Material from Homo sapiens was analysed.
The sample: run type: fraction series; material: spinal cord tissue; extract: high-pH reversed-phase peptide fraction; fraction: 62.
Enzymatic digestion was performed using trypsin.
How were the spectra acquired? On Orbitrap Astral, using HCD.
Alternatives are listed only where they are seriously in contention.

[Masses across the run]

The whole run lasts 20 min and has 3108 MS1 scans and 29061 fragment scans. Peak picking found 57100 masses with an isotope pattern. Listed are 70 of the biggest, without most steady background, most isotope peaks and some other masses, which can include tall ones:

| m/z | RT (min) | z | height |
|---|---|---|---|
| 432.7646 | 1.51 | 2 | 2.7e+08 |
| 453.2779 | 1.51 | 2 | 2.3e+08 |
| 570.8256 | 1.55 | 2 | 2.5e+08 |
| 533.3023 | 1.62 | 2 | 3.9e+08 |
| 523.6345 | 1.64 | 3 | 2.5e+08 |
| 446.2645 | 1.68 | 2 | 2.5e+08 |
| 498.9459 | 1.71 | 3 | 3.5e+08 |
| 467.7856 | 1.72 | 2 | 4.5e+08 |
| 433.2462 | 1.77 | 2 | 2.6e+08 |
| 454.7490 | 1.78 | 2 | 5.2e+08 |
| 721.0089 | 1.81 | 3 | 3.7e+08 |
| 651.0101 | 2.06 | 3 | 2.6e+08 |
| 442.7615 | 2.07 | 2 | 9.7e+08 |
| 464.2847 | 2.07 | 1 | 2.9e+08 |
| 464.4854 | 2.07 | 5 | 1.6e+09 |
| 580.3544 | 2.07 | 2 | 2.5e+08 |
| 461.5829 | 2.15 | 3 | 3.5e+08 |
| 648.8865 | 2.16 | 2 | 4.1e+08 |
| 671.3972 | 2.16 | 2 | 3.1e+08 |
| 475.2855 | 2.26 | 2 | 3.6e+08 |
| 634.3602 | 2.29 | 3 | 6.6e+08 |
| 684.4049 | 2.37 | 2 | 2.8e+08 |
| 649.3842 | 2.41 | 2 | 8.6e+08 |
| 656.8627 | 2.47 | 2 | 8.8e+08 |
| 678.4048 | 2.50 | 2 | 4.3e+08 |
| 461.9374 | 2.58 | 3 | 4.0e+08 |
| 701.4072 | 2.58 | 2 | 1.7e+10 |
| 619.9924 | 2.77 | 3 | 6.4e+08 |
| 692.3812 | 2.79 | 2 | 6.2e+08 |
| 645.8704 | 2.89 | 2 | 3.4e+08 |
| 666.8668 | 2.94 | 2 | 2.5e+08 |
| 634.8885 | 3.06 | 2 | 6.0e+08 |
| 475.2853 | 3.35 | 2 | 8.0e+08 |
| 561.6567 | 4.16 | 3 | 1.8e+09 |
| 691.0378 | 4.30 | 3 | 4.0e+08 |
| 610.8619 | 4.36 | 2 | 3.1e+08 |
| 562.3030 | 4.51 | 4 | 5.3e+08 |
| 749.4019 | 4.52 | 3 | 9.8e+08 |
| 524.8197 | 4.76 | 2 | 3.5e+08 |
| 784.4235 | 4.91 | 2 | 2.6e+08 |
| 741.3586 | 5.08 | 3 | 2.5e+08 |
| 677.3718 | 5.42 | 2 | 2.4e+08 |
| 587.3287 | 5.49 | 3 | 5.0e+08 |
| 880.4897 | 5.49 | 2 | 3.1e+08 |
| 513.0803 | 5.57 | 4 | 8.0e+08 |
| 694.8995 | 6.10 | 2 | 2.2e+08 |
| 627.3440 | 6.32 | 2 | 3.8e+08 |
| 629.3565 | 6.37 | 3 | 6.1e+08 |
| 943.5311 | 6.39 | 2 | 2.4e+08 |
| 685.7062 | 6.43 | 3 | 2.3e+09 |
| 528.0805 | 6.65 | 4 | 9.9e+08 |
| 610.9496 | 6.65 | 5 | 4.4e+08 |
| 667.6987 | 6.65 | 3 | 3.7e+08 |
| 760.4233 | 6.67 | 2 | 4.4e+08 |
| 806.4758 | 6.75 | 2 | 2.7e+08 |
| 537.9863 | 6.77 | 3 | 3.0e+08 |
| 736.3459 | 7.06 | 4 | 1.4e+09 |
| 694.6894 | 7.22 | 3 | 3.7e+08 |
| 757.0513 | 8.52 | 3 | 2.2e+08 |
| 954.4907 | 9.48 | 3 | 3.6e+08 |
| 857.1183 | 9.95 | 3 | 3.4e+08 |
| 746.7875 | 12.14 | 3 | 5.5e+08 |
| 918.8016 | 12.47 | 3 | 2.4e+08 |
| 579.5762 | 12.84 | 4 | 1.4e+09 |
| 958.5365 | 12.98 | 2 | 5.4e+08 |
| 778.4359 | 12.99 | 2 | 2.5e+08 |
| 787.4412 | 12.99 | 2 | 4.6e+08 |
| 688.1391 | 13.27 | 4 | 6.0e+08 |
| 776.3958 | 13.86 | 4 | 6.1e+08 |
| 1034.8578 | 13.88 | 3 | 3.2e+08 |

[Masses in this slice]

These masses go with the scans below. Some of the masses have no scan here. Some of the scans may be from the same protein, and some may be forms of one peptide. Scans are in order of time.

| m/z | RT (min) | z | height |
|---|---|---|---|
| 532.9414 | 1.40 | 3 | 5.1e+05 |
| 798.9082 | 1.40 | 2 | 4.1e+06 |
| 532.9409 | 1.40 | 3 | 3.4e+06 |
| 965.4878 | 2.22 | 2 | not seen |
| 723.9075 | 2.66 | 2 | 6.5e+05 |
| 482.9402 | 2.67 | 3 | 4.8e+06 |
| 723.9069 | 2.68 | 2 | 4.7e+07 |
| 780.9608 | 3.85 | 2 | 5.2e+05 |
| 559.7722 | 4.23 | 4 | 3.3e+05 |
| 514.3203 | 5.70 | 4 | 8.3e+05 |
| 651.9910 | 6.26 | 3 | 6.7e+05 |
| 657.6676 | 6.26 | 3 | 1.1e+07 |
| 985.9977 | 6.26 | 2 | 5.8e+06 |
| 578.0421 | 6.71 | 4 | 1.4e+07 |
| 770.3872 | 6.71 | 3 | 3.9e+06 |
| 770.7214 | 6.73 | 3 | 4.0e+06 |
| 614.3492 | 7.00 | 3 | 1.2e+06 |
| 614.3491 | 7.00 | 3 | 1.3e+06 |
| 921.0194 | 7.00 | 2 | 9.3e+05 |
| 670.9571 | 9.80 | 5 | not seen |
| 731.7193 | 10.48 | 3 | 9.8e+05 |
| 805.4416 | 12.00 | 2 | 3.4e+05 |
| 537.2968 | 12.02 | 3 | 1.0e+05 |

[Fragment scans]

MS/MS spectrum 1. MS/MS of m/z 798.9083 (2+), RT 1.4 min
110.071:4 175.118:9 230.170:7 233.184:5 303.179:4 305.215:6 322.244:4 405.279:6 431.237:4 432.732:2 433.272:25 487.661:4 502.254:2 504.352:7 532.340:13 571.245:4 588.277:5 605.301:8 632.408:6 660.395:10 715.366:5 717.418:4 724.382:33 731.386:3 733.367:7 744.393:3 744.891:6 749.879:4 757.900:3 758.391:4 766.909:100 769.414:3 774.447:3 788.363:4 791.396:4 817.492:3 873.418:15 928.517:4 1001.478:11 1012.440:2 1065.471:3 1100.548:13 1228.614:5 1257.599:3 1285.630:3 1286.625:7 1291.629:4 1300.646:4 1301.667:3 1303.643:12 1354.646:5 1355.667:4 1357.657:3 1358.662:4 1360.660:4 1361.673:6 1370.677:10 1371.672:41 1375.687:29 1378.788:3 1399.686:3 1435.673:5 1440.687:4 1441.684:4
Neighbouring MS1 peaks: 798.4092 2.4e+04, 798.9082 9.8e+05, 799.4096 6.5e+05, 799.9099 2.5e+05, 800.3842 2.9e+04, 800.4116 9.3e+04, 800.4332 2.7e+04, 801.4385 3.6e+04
Marked peaks:
- y1, 175.118
- y2, 303.179
- intact tag, 305.215
- a1, 405.279
- y3, 431.237
- b1, 433.272
- a2, 504.352
- b2, 532.340
- y5-NH3, 588.277
- y5, 605.301
- a3, 632.408
- b3, 660.395
- b4, 717.418
- y6, 733.367
- p-CH4SO++, 766.909
- y8-CH4SO, 873.418
- b6-CH4SO, 928.517
- y9-CH4SO, 1001.478
- y9, 1065.471
- y10-CH4SO, 1100.548
Candidate sequences:
1) (+304.21)-QVQGM(+15.99)QSSQQR, secure, 99%
Source protein: V-type proton ATPase subunit G 2 (ATP6V1G2, O95670)

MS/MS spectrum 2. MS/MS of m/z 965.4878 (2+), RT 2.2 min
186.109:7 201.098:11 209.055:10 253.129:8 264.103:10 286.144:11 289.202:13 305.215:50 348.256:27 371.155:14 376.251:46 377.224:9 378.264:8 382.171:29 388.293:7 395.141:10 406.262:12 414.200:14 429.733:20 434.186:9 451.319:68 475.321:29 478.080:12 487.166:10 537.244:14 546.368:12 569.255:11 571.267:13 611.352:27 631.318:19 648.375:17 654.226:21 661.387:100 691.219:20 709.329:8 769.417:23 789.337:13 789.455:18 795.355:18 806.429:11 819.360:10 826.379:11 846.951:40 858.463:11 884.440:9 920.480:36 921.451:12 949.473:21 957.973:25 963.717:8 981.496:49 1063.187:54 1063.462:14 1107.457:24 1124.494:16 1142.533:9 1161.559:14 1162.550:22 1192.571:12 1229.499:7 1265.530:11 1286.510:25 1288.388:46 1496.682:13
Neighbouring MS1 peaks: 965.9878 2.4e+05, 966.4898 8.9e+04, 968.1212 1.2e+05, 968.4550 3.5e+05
Marked peaks:
- intact tag, 305.215
- a1, 348.256
- internal PDSA, 371.155
- b1, 376.251
- internal VADQ, 414.200
- y1, 451.319
- b2, 475.321
- y7++, 571.267
- y2, 611.352
- b4, 661.387
- y4, 769.417
- b5, 789.455
- y5, 884.440
- b6, 949.473
- y6, 981.496
- y7-NH3, 1124.494
- b8, 1161.559
Candidate sequences:
1) (+304.21)-AVADQC(+57.02)PDSAC(+57.02)K(+304.21), secure, 99%
Source protein: Catenin alpha-2 (CTNNA2, P26232)

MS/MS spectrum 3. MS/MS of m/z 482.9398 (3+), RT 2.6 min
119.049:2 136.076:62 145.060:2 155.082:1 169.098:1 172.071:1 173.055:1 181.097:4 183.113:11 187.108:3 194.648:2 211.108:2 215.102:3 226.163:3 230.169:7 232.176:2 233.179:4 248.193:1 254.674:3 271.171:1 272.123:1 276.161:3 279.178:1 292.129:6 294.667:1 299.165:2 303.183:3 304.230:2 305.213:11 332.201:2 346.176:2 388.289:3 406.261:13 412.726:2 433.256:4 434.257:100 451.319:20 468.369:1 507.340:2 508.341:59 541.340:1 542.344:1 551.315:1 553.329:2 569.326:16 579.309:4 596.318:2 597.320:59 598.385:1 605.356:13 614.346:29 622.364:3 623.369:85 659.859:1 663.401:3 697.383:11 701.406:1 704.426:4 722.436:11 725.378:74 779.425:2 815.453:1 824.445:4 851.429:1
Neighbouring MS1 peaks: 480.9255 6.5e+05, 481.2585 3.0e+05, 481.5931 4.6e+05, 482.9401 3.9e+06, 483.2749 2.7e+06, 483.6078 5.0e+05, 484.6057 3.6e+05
Marked peaks:
- imm(Y), 136.076
- internal N(+0.98)G-CO, 145.060
- internal N(+0.98)G, 173.055
- internal VN(+0.98)-CO, 187.108
- internal VN(+0.98), 215.102
- y1++, 226.163
- y2++, 254.674
- internal VN(+0.98)G, 272.123
- internal YQ, 292.129
- intact tag, 305.213
- a1, 406.261
- b1, 434.257
- y1, 451.319
- y2, 508.341
- a2, 569.326
- b2-H2O, 579.309
- b2, 597.320
- y3-H2O, 605.356
- y3, 623.369
- a3, 697.383
- y4-H2O, 704.426
- y4, 722.436
- b3, 725.378
- b4, 824.445
Candidate sequences:
1) (+304.21)-EYQVN(+0.98)GK(+304.21), secure, 99%
Source protein: Septin-9 (SEPTIN9, Q9UHD8) (or a close relative)

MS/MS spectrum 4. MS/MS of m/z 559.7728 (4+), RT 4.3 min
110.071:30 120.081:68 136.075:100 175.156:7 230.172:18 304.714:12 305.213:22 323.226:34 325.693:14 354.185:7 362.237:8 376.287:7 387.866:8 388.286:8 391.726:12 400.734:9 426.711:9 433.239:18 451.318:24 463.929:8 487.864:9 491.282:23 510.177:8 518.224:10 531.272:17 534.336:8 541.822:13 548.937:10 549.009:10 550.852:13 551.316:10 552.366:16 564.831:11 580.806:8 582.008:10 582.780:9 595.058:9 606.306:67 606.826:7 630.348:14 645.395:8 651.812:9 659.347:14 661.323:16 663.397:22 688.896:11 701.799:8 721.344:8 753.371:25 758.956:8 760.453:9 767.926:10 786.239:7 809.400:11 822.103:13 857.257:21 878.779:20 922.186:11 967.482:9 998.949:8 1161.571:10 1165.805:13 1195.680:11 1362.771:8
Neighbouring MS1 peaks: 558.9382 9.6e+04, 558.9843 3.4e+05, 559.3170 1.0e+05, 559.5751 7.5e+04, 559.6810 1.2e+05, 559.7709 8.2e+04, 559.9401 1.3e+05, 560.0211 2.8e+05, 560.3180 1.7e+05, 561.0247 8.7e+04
Marked peaks:
- imm(H), 110.071
- imm(F), 120.081
- imm(Y), 136.075
- intact tag, 305.213
- b1, 362.237
- y4-H2O++, 391.726
- y4++, 400.734
- y1, 451.318
- b2, 491.282
- internal TC(+57.02)HE(-18.01), 510.177
- y6++, 531.272
- y2, 552.366
- y7++, 580.806
- b3, 606.306
- y3-H2O, 645.395
- y8-H2O++, 651.812
- y3, 663.397
- b4, 753.371
Candidate sequences:
1) (+304.21)-GEDFYC(+57.02)VTC(+57.02)HE(-18.01)TK(+304.21), probable, 85%
2) anything else, outside chance, 15%
Source protein: Four and a half LIM domains protein 1 (FHL1, Q13642)

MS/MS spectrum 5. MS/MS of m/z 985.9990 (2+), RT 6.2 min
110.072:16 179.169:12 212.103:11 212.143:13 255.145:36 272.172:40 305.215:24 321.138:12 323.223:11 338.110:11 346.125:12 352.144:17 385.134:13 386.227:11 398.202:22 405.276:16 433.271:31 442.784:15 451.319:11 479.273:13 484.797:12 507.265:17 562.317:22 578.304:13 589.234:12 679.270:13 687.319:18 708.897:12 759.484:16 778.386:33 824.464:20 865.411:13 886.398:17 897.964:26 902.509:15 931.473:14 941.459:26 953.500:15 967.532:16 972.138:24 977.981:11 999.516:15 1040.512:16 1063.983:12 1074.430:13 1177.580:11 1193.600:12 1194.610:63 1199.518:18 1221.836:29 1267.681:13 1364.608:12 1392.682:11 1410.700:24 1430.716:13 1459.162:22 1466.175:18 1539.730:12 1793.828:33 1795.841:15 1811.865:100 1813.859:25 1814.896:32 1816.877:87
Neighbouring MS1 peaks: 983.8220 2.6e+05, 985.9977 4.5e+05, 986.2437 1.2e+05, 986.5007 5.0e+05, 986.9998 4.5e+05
Marked peaks:
- y2-NH3, 255.145
- y2, 272.172
- intact tag, 305.215
- internal ETD, 346.125
- a1, 405.276
- b1, 433.271
- y9-NH3++, 507.265
- b2, 562.317
- y6-NH3, 687.319
- b4, 778.386
- y8, 931.473
- b5, 941.459
- b6, 1040.512
- y10, 1193.600
Candidate sequences:
1) (+304.21)-QETDYVLNNGFNPR, probable, 90%
Source protein: 1-phosphatidylinositol 4,5-bisphosphate phosphodiesterase delta-3 (PLCD3, Q8N3E9)

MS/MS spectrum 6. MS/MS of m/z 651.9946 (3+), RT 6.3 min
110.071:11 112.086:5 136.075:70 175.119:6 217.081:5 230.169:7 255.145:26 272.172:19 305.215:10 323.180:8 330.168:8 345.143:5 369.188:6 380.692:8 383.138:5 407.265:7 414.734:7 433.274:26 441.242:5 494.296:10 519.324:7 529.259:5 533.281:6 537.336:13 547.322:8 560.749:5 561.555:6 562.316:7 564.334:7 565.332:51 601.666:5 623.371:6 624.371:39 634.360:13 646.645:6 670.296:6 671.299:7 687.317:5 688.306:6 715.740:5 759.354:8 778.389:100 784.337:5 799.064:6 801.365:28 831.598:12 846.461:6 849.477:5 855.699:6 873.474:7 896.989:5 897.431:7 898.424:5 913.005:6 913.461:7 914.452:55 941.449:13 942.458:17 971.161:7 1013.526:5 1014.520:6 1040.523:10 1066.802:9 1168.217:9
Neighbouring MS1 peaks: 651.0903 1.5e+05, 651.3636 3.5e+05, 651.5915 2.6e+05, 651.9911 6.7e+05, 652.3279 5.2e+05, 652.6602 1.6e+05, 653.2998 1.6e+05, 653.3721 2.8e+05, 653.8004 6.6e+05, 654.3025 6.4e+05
Against scan 5, the neutral mass is about 17.02 Da lighter. Recurring here: that scan's b1, b2, b4, b5, b6 and y2. Shifted by that mass: scan 5's y8 to 914.452.
Marked peaks:
- imm(R-NH3), 112.086
- imm(Y), 136.075
- y1, 175.119
- internal TD, 217.081
- y2-NH3, 255.145
- y2, 272.172
- intact tag, 305.215
- y3-NH3, 369.188
- b1, 433.274
- y4, 533.281
- b2, 562.316
- y6-NH3, 670.296
- y6, 687.317
- b4, 778.389
- y7-NH3, 784.337
- y7, 801.365
- y8-NH3, 897.431
- a5, 913.461
- y8, 914.452
- b5, 941.449
- y9, 1013.526
- b6, 1040.523
Candidate sequences:
1) (+304.21)-QETDYVLNN(-17.03)GFNPR, favoured, 65%
2) (+304.21)-QETDYVLNNGFN(-17.03)PR, outside chance, 5%
3) anything else, outside chance, 30%
Source protein: 1-phosphatidylinositol 4,5-bisphosphate phosphodiesterase delta-3 (PLCD3, Q8N3E9), if the peptide is right

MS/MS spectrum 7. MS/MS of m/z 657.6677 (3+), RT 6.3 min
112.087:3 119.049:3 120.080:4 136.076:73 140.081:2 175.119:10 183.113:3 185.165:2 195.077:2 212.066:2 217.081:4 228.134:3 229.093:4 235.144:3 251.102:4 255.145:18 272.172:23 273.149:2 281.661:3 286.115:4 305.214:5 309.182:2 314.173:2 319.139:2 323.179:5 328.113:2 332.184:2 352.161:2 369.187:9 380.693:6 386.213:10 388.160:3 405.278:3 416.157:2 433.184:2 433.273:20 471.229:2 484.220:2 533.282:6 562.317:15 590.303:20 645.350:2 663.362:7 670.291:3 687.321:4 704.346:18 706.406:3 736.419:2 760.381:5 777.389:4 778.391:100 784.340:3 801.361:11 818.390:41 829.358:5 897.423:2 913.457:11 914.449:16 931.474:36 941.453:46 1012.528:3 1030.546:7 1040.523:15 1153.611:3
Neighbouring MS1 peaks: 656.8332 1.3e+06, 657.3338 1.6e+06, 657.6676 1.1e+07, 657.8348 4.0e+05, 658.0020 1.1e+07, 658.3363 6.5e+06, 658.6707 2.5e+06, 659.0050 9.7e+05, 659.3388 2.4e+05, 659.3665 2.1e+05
Same neutral mass as scan 5, in a different charge state and at about the same time. Shared peaks include scan 5's b1, b2, b4, b5, b6, y2 and y8.
Marked peaks:
- imm(R-NH3), 112.087
- imm(F), 120.080
- imm(Y), 136.076
- y1, 175.119
- internal TD, 217.081
- internal LN, 228.134
- internal NN, 229.093
- y2-NH3, 255.145
- y2, 272.172
- internal NNG, 286.115
- intact tag, 305.214
- internal NGF, 319.139
- y3-NH3, 369.187
- y3, 386.213
- a1, 405.278
- internal NNGF, 433.184
- b1, 433.273
- y4, 533.282
- b2, 562.317
- y5, 590.303
- b3-H2O, 645.350
- b3, 663.362
- y6-NH3, 687.321
- y6, 704.346
- b4-H2O, 760.381
- b4, 778.391
- y7-NH3, 801.361
- y7, 818.390
- a5, 913.457
- y8-NH3, 914.449
- y8, 931.474
- b5, 941.453
- a6, 1012.528
- y9, 1030.546
- b6, 1040.523
- b7, 1153.611
Candidate sequences:
1) (+304.21)-QETDYVLNNGFNPR, secure, 99%
Source protein: 1-phosphatidylinositol 4,5-bisphosphate phosphodiesterase delta-3 (PLCD3, Q8N3E9)

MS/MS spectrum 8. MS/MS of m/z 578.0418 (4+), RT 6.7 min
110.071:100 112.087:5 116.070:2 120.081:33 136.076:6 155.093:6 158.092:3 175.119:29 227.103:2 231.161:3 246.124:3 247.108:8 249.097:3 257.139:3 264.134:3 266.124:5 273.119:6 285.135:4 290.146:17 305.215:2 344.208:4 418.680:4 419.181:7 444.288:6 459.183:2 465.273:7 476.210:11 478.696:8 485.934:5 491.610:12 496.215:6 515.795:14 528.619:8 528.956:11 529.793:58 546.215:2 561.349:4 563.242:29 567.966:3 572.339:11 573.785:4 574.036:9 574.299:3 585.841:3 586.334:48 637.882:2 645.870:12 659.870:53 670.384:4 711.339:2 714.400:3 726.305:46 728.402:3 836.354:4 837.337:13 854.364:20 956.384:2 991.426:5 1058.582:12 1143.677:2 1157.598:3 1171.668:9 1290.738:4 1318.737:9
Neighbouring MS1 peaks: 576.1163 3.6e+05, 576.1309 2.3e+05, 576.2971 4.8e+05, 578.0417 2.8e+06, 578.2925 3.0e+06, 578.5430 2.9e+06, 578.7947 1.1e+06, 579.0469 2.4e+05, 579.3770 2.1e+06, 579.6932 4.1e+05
Marked peaks:
- imm(H), 110.071
- imm(R-NH3), 112.087
- imm(F), 120.081
- imm(Y), 136.076
- y1-NH3, 158.092
- y1, 175.119
- internal PE, 227.103
- b1++, 231.161
- internal FH-CO, 257.139
- internal HQ, 266.124
- y2-NH3, 273.119
- internal FH, 285.135
- y2, 290.146
- intact tag, 305.215
- b3++, 344.208
- y7-H2O++, 418.680
- y4-NH3, 459.183
- b5++, 465.273
- y4, 476.210
- b9+++, 485.934
- y8++, 496.215
- b10+++, 528.619
- b10+++ M+1, 528.956
- b6++, 529.793
- y5-NH3, 546.215
- y5, 563.242
- p-NH3++++, 573.785
- p-NH3++++ M+1, 574.036
- b7++, 586.334
- b8++, 659.870
- b3-NH3, 670.384
- y6, 726.305
- b9++, 728.402
- y7-H2O, 836.354
- y7-NH3, 837.337
- y7, 854.364
- y8, 991.426
- b6, 1058.582
- b7, 1171.668
- a8, 1290.738
- b8, 1318.737
Candidate sequences:
1) (+304.21)-RPELEEIFHQYSGEDR, secure, 99%
Source protein: 1-phosphatidylinositol 4,5-bisphosphate phosphodiesterase delta-3 (PLCD3, Q8N3E9)

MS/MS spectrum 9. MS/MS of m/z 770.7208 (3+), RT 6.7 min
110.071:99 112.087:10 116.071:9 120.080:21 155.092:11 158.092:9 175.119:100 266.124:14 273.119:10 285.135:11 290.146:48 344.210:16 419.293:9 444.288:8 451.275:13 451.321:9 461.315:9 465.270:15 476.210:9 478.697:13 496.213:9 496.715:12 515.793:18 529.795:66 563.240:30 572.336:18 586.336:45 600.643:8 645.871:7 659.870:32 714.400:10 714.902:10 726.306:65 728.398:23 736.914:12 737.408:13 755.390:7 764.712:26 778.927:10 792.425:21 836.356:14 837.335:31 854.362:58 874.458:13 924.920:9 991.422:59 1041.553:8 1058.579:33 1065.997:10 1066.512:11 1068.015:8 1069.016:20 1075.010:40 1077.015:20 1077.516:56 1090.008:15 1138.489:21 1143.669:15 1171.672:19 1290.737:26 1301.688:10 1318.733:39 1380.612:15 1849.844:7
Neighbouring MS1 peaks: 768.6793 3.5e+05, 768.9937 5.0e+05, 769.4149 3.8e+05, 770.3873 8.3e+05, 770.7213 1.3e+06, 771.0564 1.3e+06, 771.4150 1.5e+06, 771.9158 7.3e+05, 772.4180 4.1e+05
Marked peaks:
- imm(H), 110.071
- imm(R-NH3), 112.087
- imm(F), 120.080
- y1-NH3, 158.092
- y1, 175.119
- internal HQ, 266.124
- y2-NH3, 273.119
- internal FH, 285.135
- y2, 290.146
- b3++, 344.210
- b1, 461.315
- b5++, 465.270
- y4, 476.210
- y8++, 496.213
- y8++ M+1, 496.715
- b6++, 529.795
- y5, 563.240
- b7++, 586.336
- b8++, 659.870
- y6, 726.306
- b9++, 728.398
- p-NH3+++, 764.712
- b10++, 792.425
- y7-H2O, 836.356
- y7-NH3, 837.335
- y7, 854.362
- y15++, 924.920
- y8, 991.422
- b6-NH3, 1041.553
- b6, 1058.579
- b15++, 1068.015
- y9, 1138.489
- a7, 1143.669
- b7, 1171.672
- a8, 1290.737
- b8-NH3, 1301.688
- b8, 1318.733
- y11, 1380.612
Candidate sequences:
1) (+304.21)-RPELEEIFHQYSGEDR with an M+1 precursor, secure, 99%
Source protein: 1-phosphatidylinositol 4,5-bisphosphate phosphodiesterase delta-3 (PLCD3, Q8N3E9)

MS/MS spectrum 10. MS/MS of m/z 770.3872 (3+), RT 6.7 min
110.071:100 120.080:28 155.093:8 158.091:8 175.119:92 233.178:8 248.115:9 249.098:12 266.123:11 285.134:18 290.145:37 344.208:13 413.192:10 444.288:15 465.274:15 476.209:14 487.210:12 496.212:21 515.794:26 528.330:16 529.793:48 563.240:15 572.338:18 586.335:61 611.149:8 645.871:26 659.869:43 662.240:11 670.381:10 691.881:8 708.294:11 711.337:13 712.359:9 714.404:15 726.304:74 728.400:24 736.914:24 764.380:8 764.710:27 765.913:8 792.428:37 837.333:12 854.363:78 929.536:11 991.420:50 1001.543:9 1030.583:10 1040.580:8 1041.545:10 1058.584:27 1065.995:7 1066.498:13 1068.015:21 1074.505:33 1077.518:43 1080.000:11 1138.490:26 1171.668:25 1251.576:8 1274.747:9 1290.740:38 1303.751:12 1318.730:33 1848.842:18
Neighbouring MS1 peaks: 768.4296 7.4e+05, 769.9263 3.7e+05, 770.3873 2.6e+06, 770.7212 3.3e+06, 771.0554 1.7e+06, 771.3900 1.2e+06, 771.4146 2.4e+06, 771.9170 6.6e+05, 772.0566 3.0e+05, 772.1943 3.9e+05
The same neutral mass as scan 8, at another charge and at about the same time. Recurring here: that scan's y1, y2, y4, y5, y6, y7, y8 and y8++.
Marked peaks:
- imm(H), 110.071
- imm(F), 120.080
- y1-NH3, 158.091
- y1, 175.119
- internal HQ, 266.123
- internal FH, 285.134
- y2, 290.145
- b3++, 344.208
- internal FHQ, 413.192
- b5++, 465.274
- y4, 476.209
- y8-H2O++, 487.210
- y8++, 496.212
- b6++, 529.793
- y5, 563.240
- b7++, 586.335
- b8++, 659.869
- b3-NH3, 670.381
- y6-H2O, 708.294
- y6, 726.304
- b9++, 728.400
- p-H2O+++, 764.380
- p-NH3+++, 764.710
- b10++, 792.428
- y7-NH3, 837.333
- y7, 854.363
- b5, 929.536
- y8, 991.420
- a6, 1030.583
- b6-NH3, 1041.545
- b6, 1058.584
- b15++, 1068.015
- y9, 1138.490
- b7, 1171.668
- y10, 1251.576
- a8, 1290.740
- b8, 1318.730
- y15, 1848.842
Candidate sequences:
1) (+304.21)-RPELEEIFHQYSGEDR, secure, 99%
Source protein: 1-phosphatidylinositol 4,5-bisphosphate phosphodiesterase delta-3 (PLCD3, Q8N3E9)

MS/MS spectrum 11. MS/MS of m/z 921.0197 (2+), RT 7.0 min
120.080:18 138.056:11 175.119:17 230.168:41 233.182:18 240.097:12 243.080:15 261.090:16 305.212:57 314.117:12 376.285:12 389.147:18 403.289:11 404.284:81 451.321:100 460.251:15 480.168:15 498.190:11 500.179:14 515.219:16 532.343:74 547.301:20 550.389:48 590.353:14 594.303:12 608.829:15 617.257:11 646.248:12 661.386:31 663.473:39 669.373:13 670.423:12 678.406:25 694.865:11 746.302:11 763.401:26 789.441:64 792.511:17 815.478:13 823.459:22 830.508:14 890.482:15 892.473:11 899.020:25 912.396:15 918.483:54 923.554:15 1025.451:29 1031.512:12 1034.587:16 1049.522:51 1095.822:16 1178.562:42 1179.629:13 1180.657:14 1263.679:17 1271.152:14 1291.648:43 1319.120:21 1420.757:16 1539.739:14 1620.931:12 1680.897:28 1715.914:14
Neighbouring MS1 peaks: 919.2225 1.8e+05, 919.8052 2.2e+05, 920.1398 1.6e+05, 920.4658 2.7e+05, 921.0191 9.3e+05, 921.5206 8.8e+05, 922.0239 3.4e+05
Marked peaks:
- internal EM-H2O, 243.080
- internal EM, 261.090
- intact tag, 305.212
- a1, 376.285
- internal QEM, 389.147
- b1, 404.284
- y1, 451.321
- b2, 532.343
- y2, 550.389
- b3, 661.386
- y3, 663.473
- b4, 789.441
- y4, 792.511
- b5, 918.483
- y5, 923.554
- b6-H2O, 1031.512
- y6-H2O, 1034.587
- b6, 1049.522
- b7, 1178.562
- y7, 1180.657
- b8, 1291.648
Candidate sequences:
1) (+304.21)-VQEQEMELVK(+304.21), secure, 99%
Source protein: Echinoderm microtubule-associated protein-like 3 (EML3, Q32P44)

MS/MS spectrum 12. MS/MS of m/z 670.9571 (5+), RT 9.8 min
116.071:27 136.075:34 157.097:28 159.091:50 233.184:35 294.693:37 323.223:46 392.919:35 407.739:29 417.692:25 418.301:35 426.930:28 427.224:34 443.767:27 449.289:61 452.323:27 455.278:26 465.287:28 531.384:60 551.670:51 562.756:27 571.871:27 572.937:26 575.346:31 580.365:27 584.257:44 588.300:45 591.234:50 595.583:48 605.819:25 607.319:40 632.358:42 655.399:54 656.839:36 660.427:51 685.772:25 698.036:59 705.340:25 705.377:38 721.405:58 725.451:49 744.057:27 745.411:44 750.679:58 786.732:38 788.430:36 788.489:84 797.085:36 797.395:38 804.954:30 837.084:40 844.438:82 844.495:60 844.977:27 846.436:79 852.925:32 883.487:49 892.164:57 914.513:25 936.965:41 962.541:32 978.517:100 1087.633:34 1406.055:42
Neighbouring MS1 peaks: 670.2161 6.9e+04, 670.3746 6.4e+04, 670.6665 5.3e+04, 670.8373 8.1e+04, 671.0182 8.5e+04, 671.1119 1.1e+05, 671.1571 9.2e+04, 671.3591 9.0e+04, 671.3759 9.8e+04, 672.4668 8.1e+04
Marked peaks:
- imm(W), 159.091
- y2++, 294.693
- y4++, 407.739
- b1, 418.301
- y5-H2O++, 455.278
- b2, 531.384
- y8-H2O++, 605.819
- b3, 660.427
- b4, 788.489
- b9++, 883.487
Candidate sequences:
1) (+304.21)-LLEQWEK(+304.21)DDDIEEGDLPEHK(+304.21), probable, 90%
Source protein: LRP chaperone MESD (MESD, Q14696)

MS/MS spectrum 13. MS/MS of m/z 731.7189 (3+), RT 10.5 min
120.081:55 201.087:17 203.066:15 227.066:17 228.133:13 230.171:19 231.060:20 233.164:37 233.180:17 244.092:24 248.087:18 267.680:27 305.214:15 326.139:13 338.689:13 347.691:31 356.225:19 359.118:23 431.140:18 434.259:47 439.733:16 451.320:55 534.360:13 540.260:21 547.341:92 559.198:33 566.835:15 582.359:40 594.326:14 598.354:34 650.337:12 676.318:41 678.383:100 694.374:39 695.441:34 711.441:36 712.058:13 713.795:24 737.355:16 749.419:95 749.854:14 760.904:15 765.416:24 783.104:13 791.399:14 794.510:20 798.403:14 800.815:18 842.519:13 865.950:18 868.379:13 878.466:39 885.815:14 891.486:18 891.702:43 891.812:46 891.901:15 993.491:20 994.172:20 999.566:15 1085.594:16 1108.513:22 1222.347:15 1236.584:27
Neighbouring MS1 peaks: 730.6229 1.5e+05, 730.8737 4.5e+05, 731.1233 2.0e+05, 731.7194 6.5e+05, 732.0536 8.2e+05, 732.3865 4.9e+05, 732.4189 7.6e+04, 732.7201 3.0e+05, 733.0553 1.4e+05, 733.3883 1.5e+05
Marked peaks:
- imm(F), 120.081
- intact tag, 305.214
- y3++, 356.225
- internal DDQ, 359.118
- internal AEDD, 431.140
- b1, 434.259
- y1, 451.320
- y2-CH4SO, 534.360
- b2, 547.341
- y2, 598.354
- b3, 678.383
- y3, 711.441
- b4, 749.419
- y4-CH4SO, 794.510
- b5, 878.466
- b6, 993.491
- b7, 1108.513
- b8, 1236.584
Candidate sequences:
1) (+304.21)-EIMAEDDQVFLM(+15.99)K(+304.21), secure, 99%
Source protein: Cytoplasmic dynein 1 light intermediate chain 1 (DYNC1LI1, Q9Y6G9)

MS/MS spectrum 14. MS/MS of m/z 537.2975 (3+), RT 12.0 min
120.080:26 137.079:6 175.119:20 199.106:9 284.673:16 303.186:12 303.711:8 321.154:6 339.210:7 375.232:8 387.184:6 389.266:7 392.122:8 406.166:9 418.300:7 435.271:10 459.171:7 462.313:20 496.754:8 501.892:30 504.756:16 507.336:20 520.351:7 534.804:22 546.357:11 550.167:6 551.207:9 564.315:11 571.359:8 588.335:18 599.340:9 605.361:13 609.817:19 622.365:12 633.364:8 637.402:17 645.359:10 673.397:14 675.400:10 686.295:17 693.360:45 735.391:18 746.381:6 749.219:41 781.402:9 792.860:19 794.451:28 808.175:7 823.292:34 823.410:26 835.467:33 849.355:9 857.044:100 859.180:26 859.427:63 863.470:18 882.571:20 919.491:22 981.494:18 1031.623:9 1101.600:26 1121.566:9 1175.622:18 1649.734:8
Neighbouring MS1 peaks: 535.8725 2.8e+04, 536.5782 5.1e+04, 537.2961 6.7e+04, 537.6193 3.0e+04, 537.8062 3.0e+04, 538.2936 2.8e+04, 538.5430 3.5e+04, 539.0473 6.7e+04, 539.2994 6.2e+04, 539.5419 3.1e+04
Marked peaks:
- imm(F), 120.080
- y1, 175.119
- b1, 418.300
- y3, 435.271
- y4, 564.315
- b4, 675.400
- y5, 693.360
- b8, 1175.622
Candidate sequences:
1) (+304.21)-LEGAEIEEFLR, probable, 90%
Source protein: 1-phosphatidylinositol 4,5-bisphosphate phosphodiesterase delta-3 (PLCD3, Q8N3E9)

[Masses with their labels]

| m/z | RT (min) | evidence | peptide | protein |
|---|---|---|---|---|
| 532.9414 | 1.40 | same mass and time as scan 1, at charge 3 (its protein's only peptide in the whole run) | (+304.21)-QVQGM(+15.99)QSSQQR | ATP6V1G2 (rests on one peptide) |
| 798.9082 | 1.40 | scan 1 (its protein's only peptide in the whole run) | (+304.21)-QVQGM(+15.99)QSSQQR | ATP6V1G2 (rests on one peptide) |
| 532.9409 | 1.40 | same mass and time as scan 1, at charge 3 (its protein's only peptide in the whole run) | (+304.21)-QVQGM(+15.99)QSSQQR | ATP6V1G2 (rests on one peptide) |
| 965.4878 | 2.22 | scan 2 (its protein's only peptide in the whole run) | (+304.21)-AVADQC(+57.02)PDSAC(+57.02)K(+304.21) | CTNNA2 (rests on one peptide) |
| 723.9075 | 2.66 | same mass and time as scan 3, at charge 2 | (+304.21)-EYQVN(+0.98)GK(+304.21) | SEPTIN9 (or a close relative) |
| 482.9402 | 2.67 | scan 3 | (+304.21)-EYQVN(+0.98)GK(+304.21) | SEPTIN9 (or a close relative) |
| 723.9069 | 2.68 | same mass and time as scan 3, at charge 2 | (+304.21)-EYQVN(+0.98)GK(+304.21) | SEPTIN9 (or a close relative) |
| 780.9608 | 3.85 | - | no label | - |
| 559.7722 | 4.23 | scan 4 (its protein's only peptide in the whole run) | (+304.21)-GEDFYC(+57.02)VTC(+57.02)HE(-18.01)TK(+304.21) | FHL1 (rests on one peptide) |
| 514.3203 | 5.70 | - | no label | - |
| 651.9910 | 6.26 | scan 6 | (+304.21)-QETDYVLNN(-17.03)GFNPR (uncertain) | PLCD3, if the peptide is right |
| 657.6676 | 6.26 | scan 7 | (+304.21)-QETDYVLNNGFNPR | PLCD3 |
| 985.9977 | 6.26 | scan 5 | (+304.21)-QETDYVLNNGFNPR | PLCD3 |
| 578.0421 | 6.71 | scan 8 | (+304.21)-RPELEEIFHQYSGEDR | PLCD3 |
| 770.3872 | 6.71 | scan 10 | (+304.21)-RPELEEIFHQYSGEDR | PLCD3 |
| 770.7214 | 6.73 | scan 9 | (+304.21)-RPELEEIFHQYSGEDR with an M+1 precursor | PLCD3 |
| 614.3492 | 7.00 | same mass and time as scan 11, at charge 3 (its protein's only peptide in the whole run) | (+304.21)-VQEQEMELVK(+304.21) | EML3 (rests on one peptide) |
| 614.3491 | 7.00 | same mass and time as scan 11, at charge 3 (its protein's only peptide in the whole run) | (+304.21)-VQEQEMELVK(+304.21) | EML3 (rests on one peptide) |
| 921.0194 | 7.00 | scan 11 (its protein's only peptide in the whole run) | (+304.21)-VQEQEMELVK(+304.21) | EML3 (rests on one peptide) |
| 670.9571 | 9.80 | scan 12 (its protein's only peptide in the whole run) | (+304.21)-LLEQWEK(+304.21)DDDIEEGDLPEHK(+304.21) | MESD (rests on one peptide) |
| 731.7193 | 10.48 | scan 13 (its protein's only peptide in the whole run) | (+304.21)-EIMAEDDQVFLM(+15.99)K(+304.21) | DYNC1LI1 (rests on one peptide) |
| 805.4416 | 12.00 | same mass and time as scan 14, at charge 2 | (+304.21)-LEGAEIEEFLR | PLCD3 |
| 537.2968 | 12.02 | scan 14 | (+304.21)-LEGAEIEEFLR | PLCD3 |

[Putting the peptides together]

- Scans 5, 7, 8, 9, 10 and 14: 3 peptides of 1-phosphatidylinositol 4,5-bisphosphate phosphodiesterase delta-3 (PLCD3, Q8N3E9). These scans cover residues 238-248, 253-268 and 702-715 of its 789 residues. Scan 6 may belong here too.